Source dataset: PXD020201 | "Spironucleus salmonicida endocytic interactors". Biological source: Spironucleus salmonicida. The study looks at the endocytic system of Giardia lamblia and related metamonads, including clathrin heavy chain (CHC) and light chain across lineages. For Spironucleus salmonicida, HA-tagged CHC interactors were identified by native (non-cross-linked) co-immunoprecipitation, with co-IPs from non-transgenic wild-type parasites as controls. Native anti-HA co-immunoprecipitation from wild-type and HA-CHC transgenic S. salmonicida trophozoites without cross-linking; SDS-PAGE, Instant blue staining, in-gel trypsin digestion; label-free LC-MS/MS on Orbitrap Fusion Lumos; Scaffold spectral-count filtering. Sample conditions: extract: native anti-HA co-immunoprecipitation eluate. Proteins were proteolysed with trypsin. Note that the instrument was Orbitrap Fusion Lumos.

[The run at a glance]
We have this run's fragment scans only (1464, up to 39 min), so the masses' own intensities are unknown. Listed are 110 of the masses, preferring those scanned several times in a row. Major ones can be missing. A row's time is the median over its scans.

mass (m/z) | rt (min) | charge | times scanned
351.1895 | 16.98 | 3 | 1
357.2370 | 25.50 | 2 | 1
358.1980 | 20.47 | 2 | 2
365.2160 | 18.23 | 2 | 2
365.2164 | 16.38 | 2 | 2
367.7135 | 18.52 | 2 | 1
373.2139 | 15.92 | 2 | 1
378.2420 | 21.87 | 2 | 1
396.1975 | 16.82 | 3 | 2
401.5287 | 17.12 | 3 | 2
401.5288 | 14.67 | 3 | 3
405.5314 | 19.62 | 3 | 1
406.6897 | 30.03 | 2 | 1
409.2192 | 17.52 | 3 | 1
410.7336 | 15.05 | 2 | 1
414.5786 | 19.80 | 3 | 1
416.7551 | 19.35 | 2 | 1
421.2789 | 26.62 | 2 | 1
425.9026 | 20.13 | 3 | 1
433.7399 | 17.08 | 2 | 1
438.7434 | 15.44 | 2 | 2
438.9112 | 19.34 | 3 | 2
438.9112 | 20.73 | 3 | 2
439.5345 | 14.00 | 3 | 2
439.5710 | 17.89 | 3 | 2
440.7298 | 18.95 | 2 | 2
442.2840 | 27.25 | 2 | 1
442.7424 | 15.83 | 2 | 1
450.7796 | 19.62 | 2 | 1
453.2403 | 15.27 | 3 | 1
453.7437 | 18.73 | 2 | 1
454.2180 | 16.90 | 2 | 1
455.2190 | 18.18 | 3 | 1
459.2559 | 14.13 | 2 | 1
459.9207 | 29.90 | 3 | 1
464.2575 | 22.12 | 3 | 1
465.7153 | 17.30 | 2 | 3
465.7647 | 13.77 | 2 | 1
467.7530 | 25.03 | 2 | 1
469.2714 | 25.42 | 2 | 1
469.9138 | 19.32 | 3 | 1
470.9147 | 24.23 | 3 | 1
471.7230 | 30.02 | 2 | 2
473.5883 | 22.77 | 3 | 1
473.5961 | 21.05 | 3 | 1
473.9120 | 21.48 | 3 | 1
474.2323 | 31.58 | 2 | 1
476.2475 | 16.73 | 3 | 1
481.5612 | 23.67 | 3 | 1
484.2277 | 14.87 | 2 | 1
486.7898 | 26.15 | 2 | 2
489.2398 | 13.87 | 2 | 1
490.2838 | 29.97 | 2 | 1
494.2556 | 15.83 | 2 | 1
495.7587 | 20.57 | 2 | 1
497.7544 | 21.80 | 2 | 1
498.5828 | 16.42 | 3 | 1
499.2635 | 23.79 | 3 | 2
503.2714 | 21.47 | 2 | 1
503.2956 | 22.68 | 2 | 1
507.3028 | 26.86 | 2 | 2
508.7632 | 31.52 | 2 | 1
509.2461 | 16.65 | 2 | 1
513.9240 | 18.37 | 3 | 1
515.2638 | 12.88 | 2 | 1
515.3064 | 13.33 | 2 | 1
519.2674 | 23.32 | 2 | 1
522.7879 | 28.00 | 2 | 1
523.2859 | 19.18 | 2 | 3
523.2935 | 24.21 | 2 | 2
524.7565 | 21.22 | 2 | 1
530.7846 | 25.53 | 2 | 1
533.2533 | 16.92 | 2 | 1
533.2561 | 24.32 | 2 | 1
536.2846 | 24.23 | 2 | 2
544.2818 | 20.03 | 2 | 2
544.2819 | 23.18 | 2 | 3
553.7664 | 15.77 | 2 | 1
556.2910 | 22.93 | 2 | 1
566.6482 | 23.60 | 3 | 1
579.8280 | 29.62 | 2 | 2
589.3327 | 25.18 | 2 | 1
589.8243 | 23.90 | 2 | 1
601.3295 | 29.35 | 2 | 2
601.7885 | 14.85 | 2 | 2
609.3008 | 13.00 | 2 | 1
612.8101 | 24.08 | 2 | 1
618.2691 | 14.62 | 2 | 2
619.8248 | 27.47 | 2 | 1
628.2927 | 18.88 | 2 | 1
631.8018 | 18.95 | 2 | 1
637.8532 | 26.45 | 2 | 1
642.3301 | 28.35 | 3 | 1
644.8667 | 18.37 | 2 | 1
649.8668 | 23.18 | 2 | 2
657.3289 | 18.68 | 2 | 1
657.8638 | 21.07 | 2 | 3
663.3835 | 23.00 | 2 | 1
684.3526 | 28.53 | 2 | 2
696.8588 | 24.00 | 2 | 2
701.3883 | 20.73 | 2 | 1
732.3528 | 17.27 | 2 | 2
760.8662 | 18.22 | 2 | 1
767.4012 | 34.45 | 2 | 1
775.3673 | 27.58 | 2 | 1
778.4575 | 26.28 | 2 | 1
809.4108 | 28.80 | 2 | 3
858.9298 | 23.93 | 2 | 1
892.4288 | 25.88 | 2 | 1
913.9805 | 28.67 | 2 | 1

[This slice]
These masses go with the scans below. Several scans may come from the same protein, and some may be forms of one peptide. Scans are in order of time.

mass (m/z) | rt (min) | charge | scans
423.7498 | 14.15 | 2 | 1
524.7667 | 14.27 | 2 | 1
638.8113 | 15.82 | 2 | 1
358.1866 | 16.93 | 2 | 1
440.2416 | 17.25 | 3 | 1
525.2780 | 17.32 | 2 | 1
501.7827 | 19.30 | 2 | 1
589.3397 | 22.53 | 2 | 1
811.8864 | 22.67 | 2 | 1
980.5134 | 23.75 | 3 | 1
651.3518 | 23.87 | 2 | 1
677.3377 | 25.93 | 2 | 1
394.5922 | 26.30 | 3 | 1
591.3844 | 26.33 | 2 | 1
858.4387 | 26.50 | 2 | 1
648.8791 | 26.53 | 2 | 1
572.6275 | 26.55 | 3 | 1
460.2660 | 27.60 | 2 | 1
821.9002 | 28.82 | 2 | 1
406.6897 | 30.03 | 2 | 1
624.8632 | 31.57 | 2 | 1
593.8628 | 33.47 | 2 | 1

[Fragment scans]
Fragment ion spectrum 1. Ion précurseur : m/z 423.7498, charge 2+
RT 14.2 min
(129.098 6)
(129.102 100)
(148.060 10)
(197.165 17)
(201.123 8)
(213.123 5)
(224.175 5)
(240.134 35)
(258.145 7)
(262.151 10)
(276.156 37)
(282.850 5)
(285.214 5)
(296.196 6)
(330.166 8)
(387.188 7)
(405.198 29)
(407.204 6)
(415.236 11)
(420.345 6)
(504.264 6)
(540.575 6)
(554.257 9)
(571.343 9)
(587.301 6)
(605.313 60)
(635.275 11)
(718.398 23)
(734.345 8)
Rank 1: KITVEKE (0.99)
From: Protein of centriole 5 (SS50377_14100, V6LQX6)
Peak annotations: 605.31 (y5), 276.16 (y2), 405.20 (y3), 718.40 (y6), 415.24 (p-NH3 2+), 148.06 (y1), 571.34 (b5), 330.17 (int TVE), 201.12 (int TV), 258.15 (y2-H2O), 387.19 (y3-H2O), 587.30 (y5-H2O), 504.26 (y4), 224.18 (b2-H2O)

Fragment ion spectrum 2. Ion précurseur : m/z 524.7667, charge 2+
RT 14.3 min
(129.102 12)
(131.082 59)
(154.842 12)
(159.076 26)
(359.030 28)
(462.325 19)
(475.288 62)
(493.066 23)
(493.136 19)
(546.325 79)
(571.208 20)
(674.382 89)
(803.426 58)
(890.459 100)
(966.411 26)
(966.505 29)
Rank 1: SASEQASQLK (0.99)
From: Uncharacterized protein (SS50377_13600, V6LNV8)
Peak annotations: 890.46 (y8), 674.38 (y6), 546.33 (y5), 475.29 (y4), 131.08 (a2), 803.43 (y7), 159.08 (b2), 129.10 (y1-H2O)

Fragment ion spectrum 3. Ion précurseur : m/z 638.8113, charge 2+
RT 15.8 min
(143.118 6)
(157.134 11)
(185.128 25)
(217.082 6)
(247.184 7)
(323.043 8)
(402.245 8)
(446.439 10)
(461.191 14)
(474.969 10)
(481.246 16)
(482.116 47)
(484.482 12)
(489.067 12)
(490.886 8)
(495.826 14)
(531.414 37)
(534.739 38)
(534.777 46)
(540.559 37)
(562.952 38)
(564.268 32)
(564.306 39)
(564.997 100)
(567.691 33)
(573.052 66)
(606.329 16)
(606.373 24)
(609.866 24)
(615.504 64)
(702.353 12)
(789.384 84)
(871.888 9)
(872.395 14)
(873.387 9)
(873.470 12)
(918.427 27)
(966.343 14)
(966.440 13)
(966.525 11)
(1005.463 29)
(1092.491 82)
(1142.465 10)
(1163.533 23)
Rank 1: LASSESDNANLR (0.99)
From: Protein of centriole 5 (SS50377_14100, V6LQX6)
Peak annotations: 789.38 (y7), 1092.49 (y10), 1005.46 (y9), 918.43 (y8), 185.13 (b2), 1163.53 (y11), 702.35 (y6), 157.13 (a2), 402.25 (y3)

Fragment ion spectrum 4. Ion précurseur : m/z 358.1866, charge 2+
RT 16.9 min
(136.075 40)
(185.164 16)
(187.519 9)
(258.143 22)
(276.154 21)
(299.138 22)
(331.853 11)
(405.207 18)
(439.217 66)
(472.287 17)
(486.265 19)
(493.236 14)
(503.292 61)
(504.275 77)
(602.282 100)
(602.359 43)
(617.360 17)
Rank 1: unidentified

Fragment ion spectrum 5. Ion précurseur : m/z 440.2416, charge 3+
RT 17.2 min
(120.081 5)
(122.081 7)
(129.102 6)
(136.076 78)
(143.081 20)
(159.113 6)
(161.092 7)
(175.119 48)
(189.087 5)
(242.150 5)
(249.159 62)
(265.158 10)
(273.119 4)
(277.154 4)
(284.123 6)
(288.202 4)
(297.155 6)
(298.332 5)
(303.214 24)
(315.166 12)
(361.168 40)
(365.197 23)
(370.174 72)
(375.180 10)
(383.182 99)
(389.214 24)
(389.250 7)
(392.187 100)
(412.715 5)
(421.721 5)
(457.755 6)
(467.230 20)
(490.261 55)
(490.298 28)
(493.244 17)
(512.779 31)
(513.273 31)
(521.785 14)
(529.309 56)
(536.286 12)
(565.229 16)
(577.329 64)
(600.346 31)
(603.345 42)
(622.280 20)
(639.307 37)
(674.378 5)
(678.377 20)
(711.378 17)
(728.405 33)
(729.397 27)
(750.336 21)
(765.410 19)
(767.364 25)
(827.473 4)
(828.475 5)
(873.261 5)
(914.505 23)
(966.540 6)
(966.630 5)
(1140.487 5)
Rank 1: YLQSVQAPEKR (0.99)
From: Serine/threonine-protein phosphatase 2A (SS50377_10370, V6LX20)
Peak annotations: 136.08 (imm. Y), 249.16 (a2), 529.31 (y4), 175.12 (y1), 728.41 (y6), 600.35 (y5), 513.27 (y9-NH3 2+), 512.78 (y9-H2O 2+), 303.21 (y2), 914.51 (y8), 711.38 (y6-NH3), 521.79 (y9 2+), 315.17 (int QSV), 265.16 (y4 2+), 297.16 (int QAP), 457.76 (y8 2+), 827.47 (y7), 277.15 (b2)

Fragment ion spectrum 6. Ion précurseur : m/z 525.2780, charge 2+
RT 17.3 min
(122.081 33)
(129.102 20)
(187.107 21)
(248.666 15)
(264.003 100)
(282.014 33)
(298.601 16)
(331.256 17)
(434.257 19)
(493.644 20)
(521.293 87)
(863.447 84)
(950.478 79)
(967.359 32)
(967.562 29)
Rank 1: VSDNISSTVK (0.90)
From: Protein of centriole 5 (SS50377_14100, V6LQX6)
Peak annotations: 521.29 (y5), 863.45 (y8), 950.48 (y9), 187.11 (b2), 129.10 (y1-H2O), 434.26 (y4)

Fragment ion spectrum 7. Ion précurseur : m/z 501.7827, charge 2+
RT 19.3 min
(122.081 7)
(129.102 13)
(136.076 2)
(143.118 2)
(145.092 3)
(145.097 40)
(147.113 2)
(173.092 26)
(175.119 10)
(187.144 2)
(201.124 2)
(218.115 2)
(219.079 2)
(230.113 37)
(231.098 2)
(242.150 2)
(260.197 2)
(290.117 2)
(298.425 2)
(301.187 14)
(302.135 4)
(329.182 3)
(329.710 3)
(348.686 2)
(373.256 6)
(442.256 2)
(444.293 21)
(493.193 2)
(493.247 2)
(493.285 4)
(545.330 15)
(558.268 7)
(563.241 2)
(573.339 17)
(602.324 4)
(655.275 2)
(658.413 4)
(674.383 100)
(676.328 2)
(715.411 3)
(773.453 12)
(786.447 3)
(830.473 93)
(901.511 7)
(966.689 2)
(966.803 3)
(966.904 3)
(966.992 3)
Rank 1: TAGVTEAVVR (0.99)
From: FeFe-hydrogenase 5 (SS50377_17238, K7REK6)
Peak annotations: 674.38 (y6), 830.47 (y8), 145.10 (a2), 230.11 (b3), 173.09 (b2), 444.29 (y4), 573.34 (y5), 301.19 (a4), 773.45 (y7), 175.12 (y1), 901.51 (y9), 373.26 (y3), 302.14 (int TEA), 329.18 (b4), 442.26 (y9-H2O 2+), 201.12 (int VT), 231.10 (int TE)

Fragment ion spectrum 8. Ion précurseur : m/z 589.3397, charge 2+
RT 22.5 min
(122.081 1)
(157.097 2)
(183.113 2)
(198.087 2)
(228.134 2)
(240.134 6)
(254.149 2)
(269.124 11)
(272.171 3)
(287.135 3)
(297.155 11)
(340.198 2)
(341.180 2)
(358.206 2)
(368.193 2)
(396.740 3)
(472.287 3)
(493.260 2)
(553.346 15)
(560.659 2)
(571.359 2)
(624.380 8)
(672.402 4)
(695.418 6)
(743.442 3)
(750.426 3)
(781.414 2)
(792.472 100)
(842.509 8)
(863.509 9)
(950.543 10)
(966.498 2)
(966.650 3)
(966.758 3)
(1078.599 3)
Rank 1: VGASAPAAPALPR (0.99)
From: Uncharacterized protein (SS50377_22844, A0A9P8LVM6)
Peak annotations: 792.47 (y8), 553.35 (y5), 297.16 (b4-H2O), 950.54 (y10), 863.51 (y9), 624.38 (y6), 695.42 (y7), 240.13 (int APA), 287.14 (int GASA), 272.17 (y2), 1078.60 (y12), 396.74 (y8 2+), 157.10 (b2), 228.13 (b3), 368.19 (b5-H2O)

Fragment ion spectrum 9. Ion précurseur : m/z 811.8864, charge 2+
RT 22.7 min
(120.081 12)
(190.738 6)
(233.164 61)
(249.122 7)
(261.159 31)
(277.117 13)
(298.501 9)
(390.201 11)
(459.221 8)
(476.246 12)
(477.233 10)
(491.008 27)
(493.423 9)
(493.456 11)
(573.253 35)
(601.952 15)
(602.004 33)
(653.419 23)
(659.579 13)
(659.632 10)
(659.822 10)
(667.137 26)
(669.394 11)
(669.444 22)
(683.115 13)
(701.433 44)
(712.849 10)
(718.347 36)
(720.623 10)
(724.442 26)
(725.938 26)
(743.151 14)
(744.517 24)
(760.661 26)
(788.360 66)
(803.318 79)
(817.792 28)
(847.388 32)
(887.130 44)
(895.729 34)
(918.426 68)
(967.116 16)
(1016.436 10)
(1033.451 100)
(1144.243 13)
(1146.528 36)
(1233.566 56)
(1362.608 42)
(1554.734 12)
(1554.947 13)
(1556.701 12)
Rank 1: IFESLDAENQQNSK (0.99)
From: Tetratricopeptide repeat protein (SS50377_11535, V6LX85)
Peak annotations: 1033.45 (y9), 918.43 (y8), 233.16 (a2), 1233.57 (y11), 1362.61 (y12), 718.35 (y6), 1146.53 (y10), 847.39 (y7), 261.16 (b2), 277.12 (int FE), 476.25 (y4), 120.08 (imm. F), 390.20 (b3), 477.23 (b4), 459.22 (b4-H2O), 249.12 (int FE-CO)

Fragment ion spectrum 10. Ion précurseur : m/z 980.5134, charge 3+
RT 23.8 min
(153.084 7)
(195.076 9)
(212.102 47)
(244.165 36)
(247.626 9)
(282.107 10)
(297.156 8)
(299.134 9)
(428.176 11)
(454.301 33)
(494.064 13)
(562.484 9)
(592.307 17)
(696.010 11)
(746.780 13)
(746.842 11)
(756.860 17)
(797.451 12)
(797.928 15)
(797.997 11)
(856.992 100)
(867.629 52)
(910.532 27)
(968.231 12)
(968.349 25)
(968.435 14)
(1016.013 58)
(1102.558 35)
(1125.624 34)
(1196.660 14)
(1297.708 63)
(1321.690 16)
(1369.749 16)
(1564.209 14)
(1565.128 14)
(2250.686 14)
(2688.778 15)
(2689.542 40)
Rank 1: NPSPNPAKPAQPDQSITASQLQTNPIPK (0.90)
From: Protein of centriole 5 (SS50377_14100, V6LQX6)
Peak annotations: 1297.71 (y12), 212.10 (b2), 244.17 (y2), 1102.56 (b11), 1125.62 (y10), 454.30 (y4), 910.53 (y8), 756.86 (b15-NH3 2+), 1196.66 (y11), 797.45 (y7), 428.18 (int PDQS), 282.11 (b3-NH3), 195.08 (b2-NH3), 299.13 (b3), 297.16 (int PAQ)

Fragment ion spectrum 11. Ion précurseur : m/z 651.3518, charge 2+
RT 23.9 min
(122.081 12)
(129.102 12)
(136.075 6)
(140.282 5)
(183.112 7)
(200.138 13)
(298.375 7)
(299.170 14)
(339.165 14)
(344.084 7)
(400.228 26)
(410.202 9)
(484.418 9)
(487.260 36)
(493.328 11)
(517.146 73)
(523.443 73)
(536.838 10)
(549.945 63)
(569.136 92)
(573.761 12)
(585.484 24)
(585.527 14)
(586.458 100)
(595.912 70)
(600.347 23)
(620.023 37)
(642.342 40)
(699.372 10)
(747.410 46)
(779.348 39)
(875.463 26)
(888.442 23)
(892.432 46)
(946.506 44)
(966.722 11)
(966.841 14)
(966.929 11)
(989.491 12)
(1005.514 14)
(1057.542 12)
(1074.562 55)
Rank 1: QVQAQFLSPGAR (0.99)
From: Uncharacterized protein (SS50377_22844, A0A9P8LVM6)
Peak annotations: 1074.56 (y10), 747.41 (y7), 946.51 (y9), 642.34 (p-H2O 2+), 487.26 (y5), 400.23 (y4), 875.46 (y8), 600.35 (y6), 339.17 (b3-NH3), 299.17 (int VQA), 200.14 (a2), 1057.54 (y10-NH3), 410.20 (b4-NH3)

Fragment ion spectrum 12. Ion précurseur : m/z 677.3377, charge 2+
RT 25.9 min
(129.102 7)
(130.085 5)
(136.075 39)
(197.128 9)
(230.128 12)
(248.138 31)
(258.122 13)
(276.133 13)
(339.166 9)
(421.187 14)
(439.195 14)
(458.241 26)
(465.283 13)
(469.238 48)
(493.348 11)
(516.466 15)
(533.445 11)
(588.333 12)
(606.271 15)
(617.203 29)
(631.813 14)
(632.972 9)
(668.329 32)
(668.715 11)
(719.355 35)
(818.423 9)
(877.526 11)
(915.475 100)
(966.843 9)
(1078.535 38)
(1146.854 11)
Rank 1: QFYPVLNSEEK (0.99)
From: Inorganic diphosphatase (SS50377_12506, V6LS84)
Peak annotations: 915.48 (y8), 136.08 (imm. Y), 719.36 (y6), 668.33 (p-H2O 2+), 248.14 (a2), 458.24 (y8 2+), 606.27 (y5), 421.19 (b3-H2O), 439.20 (b3), 276.13 (b2), 258.12 (b2-H2O), 197.13 (int PV), 818.42 (y7), 129.10 (y1-H2O), 130.09 (y1-NH3)

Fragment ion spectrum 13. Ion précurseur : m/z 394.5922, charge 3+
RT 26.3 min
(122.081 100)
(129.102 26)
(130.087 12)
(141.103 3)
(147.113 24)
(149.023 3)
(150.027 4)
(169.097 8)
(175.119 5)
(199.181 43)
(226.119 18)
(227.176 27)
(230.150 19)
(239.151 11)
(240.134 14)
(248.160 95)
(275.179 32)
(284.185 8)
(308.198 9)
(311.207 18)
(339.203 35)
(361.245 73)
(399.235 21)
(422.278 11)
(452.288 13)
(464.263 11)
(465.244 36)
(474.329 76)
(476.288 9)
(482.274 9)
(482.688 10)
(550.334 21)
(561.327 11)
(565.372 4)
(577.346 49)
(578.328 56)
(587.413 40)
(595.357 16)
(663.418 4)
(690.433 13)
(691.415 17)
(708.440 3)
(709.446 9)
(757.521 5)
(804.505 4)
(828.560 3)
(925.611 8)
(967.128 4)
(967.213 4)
Rank 1: QKPAGLLIITK (0.99)
From: Inorganic diphosphatase (SS50377_12506, V6LS84)
Peak annotations: 248.16 (y2), 474.33 (y4), 361.25 (y3), 578.33 (b6-NH3), 577.35 (b6-H2O), 199.18 (int LL-CO), 587.41 (y5), 465.24 (b5-NH3), 339.20 (int PAGL), 227.18 (int LL), 129.10 (y1-H2O), 147.11 (y1), 230.15 (y2-H2O), 226.12 (int PAG), 691.42 (b7-NH3), 595.36 (b6), 240.13 (b2-NH3), 690.43 (b7-H2O), 452.29 (int PAGLL), 130.09 (y1-NH3), 239.15 (b2-H2O), 464.26 (b5-H2O), 482.27 (b5), 169.10 (b3-NH3 2+), 925.61 (y9), 757.52 (y7), 565.37 (int PAGLLI), 804.51 (b8-NH3), 708.44 (b7), 828.56 (y8)

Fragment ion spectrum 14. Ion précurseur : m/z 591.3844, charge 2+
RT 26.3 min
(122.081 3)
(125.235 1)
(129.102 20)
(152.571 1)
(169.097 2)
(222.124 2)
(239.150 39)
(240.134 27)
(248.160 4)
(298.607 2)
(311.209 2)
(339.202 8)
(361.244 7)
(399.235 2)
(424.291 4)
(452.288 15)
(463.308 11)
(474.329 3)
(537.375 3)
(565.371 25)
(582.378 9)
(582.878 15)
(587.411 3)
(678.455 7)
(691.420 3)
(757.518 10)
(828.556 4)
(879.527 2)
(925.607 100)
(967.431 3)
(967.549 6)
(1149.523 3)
The same neutral mass as scan 13, at another charge and at about the same time. The peaks in common include that scan's y2, y3, y4, y5, y7, y8 and y9.
Rank 1: QKPAGLLIITK (0.99)
From: Inorganic diphosphatase (SS50377_12506, V6LS84)
Peak annotations: 925.61 (y9), 239.15 (b2-H2O), 240.13 (b2-NH3), 565.37 (int PAGLLI), 129.10 (y1-H2O), 452.29 (int PAGLL), 463.31 (y9 2+), 757.52 (y7), 582.38 (p-H2O 2+), 339.20 (int PAGL), 361.24 (y3), 248.16 (y2), 828.56 (y8), 587.41 (y5), 691.42 (b7-NH3), 474.33 (y4), 169.10 (int PA)

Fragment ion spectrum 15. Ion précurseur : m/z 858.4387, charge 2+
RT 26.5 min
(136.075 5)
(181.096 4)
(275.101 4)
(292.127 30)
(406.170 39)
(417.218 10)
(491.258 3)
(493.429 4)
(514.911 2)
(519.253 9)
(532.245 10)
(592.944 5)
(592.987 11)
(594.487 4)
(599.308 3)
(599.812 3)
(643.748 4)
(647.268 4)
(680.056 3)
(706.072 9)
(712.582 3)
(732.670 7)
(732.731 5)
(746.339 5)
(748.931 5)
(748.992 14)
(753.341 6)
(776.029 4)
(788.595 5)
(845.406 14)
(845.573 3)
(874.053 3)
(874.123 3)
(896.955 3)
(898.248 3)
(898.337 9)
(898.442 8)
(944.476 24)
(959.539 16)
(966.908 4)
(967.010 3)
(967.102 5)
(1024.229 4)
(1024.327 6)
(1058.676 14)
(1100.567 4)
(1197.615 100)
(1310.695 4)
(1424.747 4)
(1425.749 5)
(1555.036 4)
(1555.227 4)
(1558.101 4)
Rank 1: YQNLPGVVVVDDNQR (0.99)
From: Inorganic diphosphatase (SS50377_12506, V6LS84)
Peak annotations: 1197.62 (y11), 406.17 (b3), 292.13 (b2), 944.48 (y8), 845.41 (y7), 417.22 (y3), 532.25 (y4), 519.25 (b4), 136.08 (imm. Y), 1425.75 (y13 iso1), 746.34 (y6), 1424.75 (y13), 647.27 (y5), 275.10 (b2-NH3), 1310.70 (y12), 1100.57 (y10), 491.26 (a4), 599.81 (y11 2+ iso1), 599.31 (y11 2+)

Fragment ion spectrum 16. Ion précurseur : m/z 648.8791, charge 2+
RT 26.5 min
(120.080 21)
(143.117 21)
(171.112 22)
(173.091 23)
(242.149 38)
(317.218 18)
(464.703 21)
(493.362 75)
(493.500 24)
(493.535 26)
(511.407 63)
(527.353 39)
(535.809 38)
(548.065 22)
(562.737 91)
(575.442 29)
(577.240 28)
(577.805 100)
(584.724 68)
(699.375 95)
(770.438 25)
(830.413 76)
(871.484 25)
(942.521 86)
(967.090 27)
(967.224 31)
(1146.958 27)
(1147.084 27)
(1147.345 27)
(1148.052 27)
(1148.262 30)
Rank 1: GIALATNEPIAVK (0.99)
From: Kinase, CK1 Casein kinase (SS50377_18472, V6LN74)
Peak annotations: 942.52 (y9), 527.35 (y5), 242.15 (b3), 871.48 (y8), 770.44 (y7), 171.11 (b2), 143.12 (a2), 317.22 (y3)

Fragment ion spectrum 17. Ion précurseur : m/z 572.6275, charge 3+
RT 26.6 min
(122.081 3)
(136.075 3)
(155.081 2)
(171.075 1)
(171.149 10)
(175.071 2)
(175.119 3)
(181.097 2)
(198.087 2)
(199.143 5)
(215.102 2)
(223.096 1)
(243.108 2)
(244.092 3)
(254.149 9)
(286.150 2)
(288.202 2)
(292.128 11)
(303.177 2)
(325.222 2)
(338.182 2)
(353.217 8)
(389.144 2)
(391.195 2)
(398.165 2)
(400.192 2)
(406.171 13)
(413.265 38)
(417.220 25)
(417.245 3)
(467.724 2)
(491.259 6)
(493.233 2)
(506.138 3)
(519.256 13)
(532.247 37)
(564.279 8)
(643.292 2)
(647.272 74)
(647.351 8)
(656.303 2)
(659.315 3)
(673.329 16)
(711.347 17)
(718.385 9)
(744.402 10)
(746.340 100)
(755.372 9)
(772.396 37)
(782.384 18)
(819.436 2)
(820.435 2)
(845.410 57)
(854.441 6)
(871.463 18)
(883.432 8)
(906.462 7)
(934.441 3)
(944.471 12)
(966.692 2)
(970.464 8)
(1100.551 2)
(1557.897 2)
The same neutral mass as scan 15, in a different charge state and at about the same time. Shared peaks include scan 15's b3, b4, y3, y4, y5, y6, y7 and y8.
Rank 1: YQNLPGVVVVDDNQR (0.99)
From: Inorganic diphosphatase (SS50377_12506, V6LS84)
Peak annotations: 746.34 (y6), 647.27 (y5), 845.41 (y7), 532.25 (y4), 772.40 (b7), 417.22 (y3), 871.46 (b8), 673.33 (b6), 519.26 (b4), 406.17 (b3), 944.47 (y8), 292.13 (b2), 744.40 (a7), 171.15 (int VV-CO), 755.37 (b7-NH3), 254.15 (int PGV), 353.22 (int PGVV), 854.44 (b8-NH3), 491.26 (a4), 199.14 (int VV), 175.12 (y1), 136.08 (imm. Y), 286.15 (y2-NH3), 656.30 (b6-NH3), 243.11 (int QN), 400.19 (y3-NH3), 215.10 (int VD), 155.08 (int PG), 389.14 (b3-NH3), 303.18 (y2)

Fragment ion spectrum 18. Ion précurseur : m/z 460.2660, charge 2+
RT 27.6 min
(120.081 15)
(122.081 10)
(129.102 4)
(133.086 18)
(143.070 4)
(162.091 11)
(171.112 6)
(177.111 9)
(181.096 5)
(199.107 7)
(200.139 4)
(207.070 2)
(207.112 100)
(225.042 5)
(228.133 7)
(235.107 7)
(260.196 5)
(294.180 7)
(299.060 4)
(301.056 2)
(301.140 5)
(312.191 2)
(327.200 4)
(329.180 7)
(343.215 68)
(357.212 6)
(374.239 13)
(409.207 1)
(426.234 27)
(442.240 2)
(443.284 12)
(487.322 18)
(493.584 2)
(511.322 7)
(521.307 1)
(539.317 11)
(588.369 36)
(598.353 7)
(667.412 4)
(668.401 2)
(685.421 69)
Rank 1: SFPTINIK (0.95)
From: NAD-dependent histone deacetylase Sir2 (SS50377_11898, V6M3U6)
Peak annotations: 207.11 (a2), 685.42 (y6), 343.22 (y6 2+), 588.37 (y5), 426.23 (int PTIN), 487.32 (y4), 120.08 (imm. F), 374.24 (y3), 539.32 (int PTINI), 235.11 (b2), 329.18 (int TIN), 228.13 (int IN), 294.18 (int PTI-H2O), 199.11 (int PT), 357.21 (y3-NH3), 171.11 (int PT-CO), 181.10 (int PT-H2O), 260.20 (y2), 129.10 (y1-H2O), 200.14 (int IN-CO), 667.41 (y6-H2O), 312.19 (int PTI), 668.40 (y6-NH3)

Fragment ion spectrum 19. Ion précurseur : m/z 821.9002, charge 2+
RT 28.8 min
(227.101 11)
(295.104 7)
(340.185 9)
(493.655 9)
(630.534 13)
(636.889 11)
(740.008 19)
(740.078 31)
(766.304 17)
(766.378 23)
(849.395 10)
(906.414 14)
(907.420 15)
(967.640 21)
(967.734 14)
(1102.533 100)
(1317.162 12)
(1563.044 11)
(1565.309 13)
Rank 1: NSPELPVGPDFDEVK (0.60)
From: Serine/threonine-protein phosphatase 2A (SS50377_10370, V6LX20), if the peptide is right
Peak annotations: 1102.53 (y10), 907.42 (y8 iso1), 906.41 (y8), 849.40 (y7), 340.19 (int PEL)

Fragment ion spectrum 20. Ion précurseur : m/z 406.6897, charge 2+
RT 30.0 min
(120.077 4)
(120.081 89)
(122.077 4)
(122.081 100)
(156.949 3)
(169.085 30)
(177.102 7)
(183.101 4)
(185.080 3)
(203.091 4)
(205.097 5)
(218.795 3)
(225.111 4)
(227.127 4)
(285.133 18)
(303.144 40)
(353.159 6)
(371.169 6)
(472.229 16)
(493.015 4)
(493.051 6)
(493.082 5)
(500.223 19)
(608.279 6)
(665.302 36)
Rank 1: FGGTFHF (0.50)
From: Kinase, CK1 Casein kinase (SS50377_18472, V6LN74), if the peptide is right
Peak annotations: 120.08 (imm. F), 303.14 (y2), 665.30 (y6), 285.13 (y2-H2O), 177.10 (a2), 608.28 (y5), 205.10 (b2)

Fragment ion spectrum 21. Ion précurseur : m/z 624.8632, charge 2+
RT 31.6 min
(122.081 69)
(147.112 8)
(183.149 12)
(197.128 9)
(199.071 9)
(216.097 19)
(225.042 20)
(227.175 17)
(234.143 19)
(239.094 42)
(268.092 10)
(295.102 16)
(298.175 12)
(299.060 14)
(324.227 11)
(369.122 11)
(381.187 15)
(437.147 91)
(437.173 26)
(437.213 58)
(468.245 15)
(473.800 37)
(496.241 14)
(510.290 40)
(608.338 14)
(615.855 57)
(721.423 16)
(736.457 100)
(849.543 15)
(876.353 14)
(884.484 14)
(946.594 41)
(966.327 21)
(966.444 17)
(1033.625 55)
Rank 1: QSSPIILYLSK (0.99)
From: Inorganic diphosphatase (SS50377_12506, V6LS84)
Peak annotations: 736.46 (y6), 615.86 (p-H2O 2+), 1033.63 (y9), 946.59 (y8), 510.29 (y4), 473.80 (y8 2+), 234.14 (y2), 216.10 (b2), 227.18 (int II), 721.42 (b7-H2O), 849.54 (y7), 884.48 (b8-H2O), 496.24 (b5-NH3), 608.34 (b6-H2O), 298.18 (int SPI), 324.23 (int PII), 199.07 (b2-NH3), 147.11 (y1)

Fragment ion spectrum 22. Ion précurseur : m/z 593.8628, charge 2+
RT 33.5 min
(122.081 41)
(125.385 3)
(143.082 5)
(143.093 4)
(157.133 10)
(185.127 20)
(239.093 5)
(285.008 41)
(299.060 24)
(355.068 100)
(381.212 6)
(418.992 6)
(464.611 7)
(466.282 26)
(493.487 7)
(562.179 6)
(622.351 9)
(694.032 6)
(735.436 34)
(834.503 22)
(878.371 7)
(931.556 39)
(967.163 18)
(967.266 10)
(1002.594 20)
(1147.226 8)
Rank 1: AIAPVLLQFSK (0.99)
From: Serine/threonine-protein phosphatase 2A (SS50377_10370, V6LX20)
Peak annotations: 931.56 (y8), 735.44 (y6), 466.28 (y8 2+), 834.50 (y7), 185.13 (b2), 1002.59 (y9), 157.13 (a2), 622.35 (y5), 381.21 (y3)

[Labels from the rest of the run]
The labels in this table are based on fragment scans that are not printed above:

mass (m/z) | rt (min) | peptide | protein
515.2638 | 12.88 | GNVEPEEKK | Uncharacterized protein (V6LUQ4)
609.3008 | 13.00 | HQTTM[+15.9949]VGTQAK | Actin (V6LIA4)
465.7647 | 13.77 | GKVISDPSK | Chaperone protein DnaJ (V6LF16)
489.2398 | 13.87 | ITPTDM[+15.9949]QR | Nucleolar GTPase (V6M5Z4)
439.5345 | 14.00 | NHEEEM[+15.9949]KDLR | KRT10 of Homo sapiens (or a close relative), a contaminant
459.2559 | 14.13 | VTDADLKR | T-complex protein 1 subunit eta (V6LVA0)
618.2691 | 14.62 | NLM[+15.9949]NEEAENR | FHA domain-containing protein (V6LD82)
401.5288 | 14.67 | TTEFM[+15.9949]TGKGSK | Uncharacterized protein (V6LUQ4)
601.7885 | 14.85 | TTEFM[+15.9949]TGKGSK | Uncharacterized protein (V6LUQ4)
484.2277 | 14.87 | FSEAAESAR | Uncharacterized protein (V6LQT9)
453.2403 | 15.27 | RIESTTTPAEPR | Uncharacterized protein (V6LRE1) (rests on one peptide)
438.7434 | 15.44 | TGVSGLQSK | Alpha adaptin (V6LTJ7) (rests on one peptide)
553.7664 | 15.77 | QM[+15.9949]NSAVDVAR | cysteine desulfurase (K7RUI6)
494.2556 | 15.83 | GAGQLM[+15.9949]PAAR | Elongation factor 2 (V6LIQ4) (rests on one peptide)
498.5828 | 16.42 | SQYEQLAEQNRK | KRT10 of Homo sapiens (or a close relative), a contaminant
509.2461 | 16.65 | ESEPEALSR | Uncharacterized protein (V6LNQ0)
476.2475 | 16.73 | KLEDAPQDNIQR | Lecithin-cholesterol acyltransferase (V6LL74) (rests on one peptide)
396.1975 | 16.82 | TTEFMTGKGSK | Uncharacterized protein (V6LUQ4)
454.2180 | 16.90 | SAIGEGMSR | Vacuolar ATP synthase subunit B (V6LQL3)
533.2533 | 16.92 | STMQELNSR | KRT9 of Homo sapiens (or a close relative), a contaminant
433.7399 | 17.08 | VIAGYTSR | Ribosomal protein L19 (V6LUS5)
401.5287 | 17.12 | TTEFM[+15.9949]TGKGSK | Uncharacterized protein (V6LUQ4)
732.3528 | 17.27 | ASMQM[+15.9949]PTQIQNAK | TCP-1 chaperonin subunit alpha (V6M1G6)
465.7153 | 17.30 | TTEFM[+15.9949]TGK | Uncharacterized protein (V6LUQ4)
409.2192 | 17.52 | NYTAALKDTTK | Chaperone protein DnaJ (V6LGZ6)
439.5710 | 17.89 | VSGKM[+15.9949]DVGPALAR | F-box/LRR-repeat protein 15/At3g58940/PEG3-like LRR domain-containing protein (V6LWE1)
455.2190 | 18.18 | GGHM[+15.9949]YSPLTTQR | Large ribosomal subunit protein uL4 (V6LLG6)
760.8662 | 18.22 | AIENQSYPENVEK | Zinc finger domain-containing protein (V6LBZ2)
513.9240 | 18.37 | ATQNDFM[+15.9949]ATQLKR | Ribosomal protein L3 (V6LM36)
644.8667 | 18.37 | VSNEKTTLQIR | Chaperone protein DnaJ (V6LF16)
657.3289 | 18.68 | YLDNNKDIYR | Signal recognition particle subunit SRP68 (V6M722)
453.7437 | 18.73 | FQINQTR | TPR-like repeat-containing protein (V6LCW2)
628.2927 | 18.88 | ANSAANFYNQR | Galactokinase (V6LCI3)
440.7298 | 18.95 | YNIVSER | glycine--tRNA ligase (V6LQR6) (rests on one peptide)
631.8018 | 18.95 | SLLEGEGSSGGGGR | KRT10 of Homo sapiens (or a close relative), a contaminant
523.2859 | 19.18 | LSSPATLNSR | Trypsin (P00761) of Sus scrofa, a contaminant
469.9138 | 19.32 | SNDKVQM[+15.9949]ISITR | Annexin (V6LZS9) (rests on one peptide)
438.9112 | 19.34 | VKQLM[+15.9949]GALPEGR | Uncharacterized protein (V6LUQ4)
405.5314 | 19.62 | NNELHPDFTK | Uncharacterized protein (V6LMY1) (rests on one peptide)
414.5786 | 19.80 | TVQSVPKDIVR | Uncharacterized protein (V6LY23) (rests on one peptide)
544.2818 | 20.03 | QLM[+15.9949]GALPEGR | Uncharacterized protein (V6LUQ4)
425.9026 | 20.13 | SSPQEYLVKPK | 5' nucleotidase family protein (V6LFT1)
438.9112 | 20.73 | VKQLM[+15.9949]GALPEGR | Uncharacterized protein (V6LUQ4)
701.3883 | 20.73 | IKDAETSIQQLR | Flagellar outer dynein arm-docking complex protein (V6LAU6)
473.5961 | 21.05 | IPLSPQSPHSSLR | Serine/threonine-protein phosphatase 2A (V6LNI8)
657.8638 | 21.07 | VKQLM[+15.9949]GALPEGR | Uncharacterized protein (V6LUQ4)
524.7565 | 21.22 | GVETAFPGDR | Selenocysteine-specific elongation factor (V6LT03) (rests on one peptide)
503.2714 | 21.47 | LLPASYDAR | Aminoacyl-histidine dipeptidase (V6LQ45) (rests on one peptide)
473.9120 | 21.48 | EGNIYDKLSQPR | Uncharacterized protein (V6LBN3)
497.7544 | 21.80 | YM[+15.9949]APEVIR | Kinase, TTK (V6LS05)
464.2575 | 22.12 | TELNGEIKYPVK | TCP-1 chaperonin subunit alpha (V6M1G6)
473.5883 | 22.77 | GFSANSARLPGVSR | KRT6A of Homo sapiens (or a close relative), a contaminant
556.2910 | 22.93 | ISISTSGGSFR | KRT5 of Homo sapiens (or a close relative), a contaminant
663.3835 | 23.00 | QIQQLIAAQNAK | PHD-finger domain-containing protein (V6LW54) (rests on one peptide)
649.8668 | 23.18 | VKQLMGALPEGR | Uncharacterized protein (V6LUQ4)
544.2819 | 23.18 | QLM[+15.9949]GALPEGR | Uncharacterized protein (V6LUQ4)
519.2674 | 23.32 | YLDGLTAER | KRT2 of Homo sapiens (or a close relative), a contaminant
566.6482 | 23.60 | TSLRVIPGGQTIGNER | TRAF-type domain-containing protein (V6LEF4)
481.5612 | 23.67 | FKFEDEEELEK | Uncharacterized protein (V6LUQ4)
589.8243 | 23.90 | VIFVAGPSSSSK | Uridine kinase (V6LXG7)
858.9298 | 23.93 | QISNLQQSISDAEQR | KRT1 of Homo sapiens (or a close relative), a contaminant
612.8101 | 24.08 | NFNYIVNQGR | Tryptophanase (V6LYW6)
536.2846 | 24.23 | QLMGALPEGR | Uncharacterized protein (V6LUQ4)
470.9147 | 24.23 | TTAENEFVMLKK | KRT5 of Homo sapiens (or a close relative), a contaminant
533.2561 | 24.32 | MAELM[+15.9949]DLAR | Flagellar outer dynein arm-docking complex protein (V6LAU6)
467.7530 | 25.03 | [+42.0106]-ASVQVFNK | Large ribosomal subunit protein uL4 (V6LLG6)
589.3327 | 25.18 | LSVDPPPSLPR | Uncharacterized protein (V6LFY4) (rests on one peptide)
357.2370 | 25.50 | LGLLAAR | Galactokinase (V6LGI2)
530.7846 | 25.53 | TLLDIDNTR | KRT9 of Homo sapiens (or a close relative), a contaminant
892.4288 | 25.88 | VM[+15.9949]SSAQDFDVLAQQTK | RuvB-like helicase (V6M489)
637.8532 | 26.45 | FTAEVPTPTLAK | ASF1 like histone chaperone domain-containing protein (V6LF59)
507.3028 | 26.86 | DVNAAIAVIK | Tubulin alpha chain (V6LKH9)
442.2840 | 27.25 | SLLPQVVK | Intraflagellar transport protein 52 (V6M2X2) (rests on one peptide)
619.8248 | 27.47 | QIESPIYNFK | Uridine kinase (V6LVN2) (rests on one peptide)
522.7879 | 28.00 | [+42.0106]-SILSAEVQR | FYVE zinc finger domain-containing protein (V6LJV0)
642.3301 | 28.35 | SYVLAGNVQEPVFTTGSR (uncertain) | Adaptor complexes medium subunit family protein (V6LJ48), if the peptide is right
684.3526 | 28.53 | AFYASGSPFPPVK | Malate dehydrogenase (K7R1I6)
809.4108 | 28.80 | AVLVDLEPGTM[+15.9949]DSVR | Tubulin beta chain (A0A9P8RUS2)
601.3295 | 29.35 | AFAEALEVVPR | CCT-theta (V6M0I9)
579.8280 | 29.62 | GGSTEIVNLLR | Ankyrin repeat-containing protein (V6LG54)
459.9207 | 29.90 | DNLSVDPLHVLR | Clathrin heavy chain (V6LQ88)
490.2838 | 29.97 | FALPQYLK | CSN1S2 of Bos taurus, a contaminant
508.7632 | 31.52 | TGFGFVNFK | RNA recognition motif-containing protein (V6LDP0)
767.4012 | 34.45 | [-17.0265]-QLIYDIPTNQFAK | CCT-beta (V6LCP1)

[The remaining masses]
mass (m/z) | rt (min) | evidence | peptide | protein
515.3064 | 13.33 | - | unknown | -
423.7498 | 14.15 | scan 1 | KITVEKE | Protein of centriole 5 (V6LQX6)
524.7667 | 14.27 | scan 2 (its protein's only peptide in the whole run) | SASEQASQLK | Uncharacterized protein (V6LNV8) (rests on one peptide)
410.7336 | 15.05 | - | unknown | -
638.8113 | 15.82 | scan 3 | LASSESDNANLR | Protein of centriole 5 (V6LQX6)
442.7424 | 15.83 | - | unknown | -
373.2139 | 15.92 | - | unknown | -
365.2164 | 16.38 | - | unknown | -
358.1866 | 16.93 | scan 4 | unknown | -
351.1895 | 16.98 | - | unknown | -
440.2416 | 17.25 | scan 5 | YLQSVQAPEKR | Serine/threonine-protein phosphatase 2A (V6LX20)
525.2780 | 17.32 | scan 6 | VSDNISSTVK | Protein of centriole 5 (V6LQX6)
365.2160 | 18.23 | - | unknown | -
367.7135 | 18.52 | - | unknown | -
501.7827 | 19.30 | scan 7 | TAGVTEAVVR | FeFe-hydrogenase 5 (K7REK6)
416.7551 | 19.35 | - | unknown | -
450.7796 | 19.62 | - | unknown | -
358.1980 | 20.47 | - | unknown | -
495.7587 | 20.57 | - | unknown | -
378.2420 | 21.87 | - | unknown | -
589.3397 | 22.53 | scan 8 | VGASAPAAPALPR | Uncharacterized protein (A0A9P8LVM6)
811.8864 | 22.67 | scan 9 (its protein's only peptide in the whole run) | IFESLDAENQQNSK | Tetratricopeptide repeat protein (V6LX85) (rests on one peptide)
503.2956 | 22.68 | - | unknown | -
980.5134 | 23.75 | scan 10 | NPSPNPAKPAQPDQSITASQLQTNPIPK | Protein of centriole 5 (V6LQX6)
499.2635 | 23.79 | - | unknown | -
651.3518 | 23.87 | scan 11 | QVQAQFLSPGAR | Uncharacterized protein (A0A9P8LVM6)
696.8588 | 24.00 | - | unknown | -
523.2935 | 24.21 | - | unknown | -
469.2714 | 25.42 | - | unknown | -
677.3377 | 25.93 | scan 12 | QFYPVLNSEEK | Inorganic diphosphatase (V6LS84)
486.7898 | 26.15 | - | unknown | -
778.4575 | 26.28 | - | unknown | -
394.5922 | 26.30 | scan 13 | QKPAGLLIITK | Inorganic diphosphatase (V6LS84)
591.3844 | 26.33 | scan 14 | QKPAGLLIITK | Inorganic diphosphatase (V6LS84)
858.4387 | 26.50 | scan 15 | YQNLPGVVVVDDNQR | Inorganic diphosphatase (V6LS84)
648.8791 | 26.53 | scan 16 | GIALATNEPIAVK | Kinase, CK1 Casein kinase (V6LN74)
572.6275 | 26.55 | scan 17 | YQNLPGVVVVDDNQR | Inorganic diphosphatase (V6LS84)
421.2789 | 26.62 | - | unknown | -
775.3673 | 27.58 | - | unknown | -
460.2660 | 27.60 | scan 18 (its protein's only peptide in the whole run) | SFPTINIK | NAD-dependent histone deacetylase Sir2 (V6M3U6) (rests on one peptide)
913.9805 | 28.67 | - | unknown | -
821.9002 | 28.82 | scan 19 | NSPELPVGPDFDEVK (uncertain) | Serine/threonine-protein phosphatase 2A (V6LX20), if the peptide is right
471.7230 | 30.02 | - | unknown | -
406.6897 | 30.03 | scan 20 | FGGTFHF (uncertain) | Kinase, CK1 Casein kinase (V6LN74), if the peptide is right
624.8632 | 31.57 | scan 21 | QSSPIILYLSK | Inorganic diphosphatase (V6LS84)
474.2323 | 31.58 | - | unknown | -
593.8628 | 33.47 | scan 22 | AIAPVLLQFSK | Serine/threonine-protein phosphatase 2A (V6LX20)

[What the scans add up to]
- Scans 1, 3, 6 and 10: 4 peptides of Protein of centriole 5 (SS50377_14100, V6LQX6). These scans cover residues 26-35, 54-81, 140-151 and 492-498 of its 498 residues.
- Scans 5 and 22: 2 peptides of Serine/threonine-protein phosphatase 2A (SS50377_10370, V6LX20). These scans cover residues 138-148 and 212-222 of its 638 residues. Scan 19 may belong here too.
- Scans 8 and 11: 2 peptides of Uncharacterized protein (SS50377_22844, A0A9P8LVM6). These scans cover residues 130-141 and 177-189 of its 488 residues.
- Scans 12, 13, 14, 15, 17 and 21: 4 peptides of Inorganic diphosphatase (SS50377_12506, V6LS84). These scans cover residues 96-106, 203-213, 262-272 and 294-308 of its 560 residues.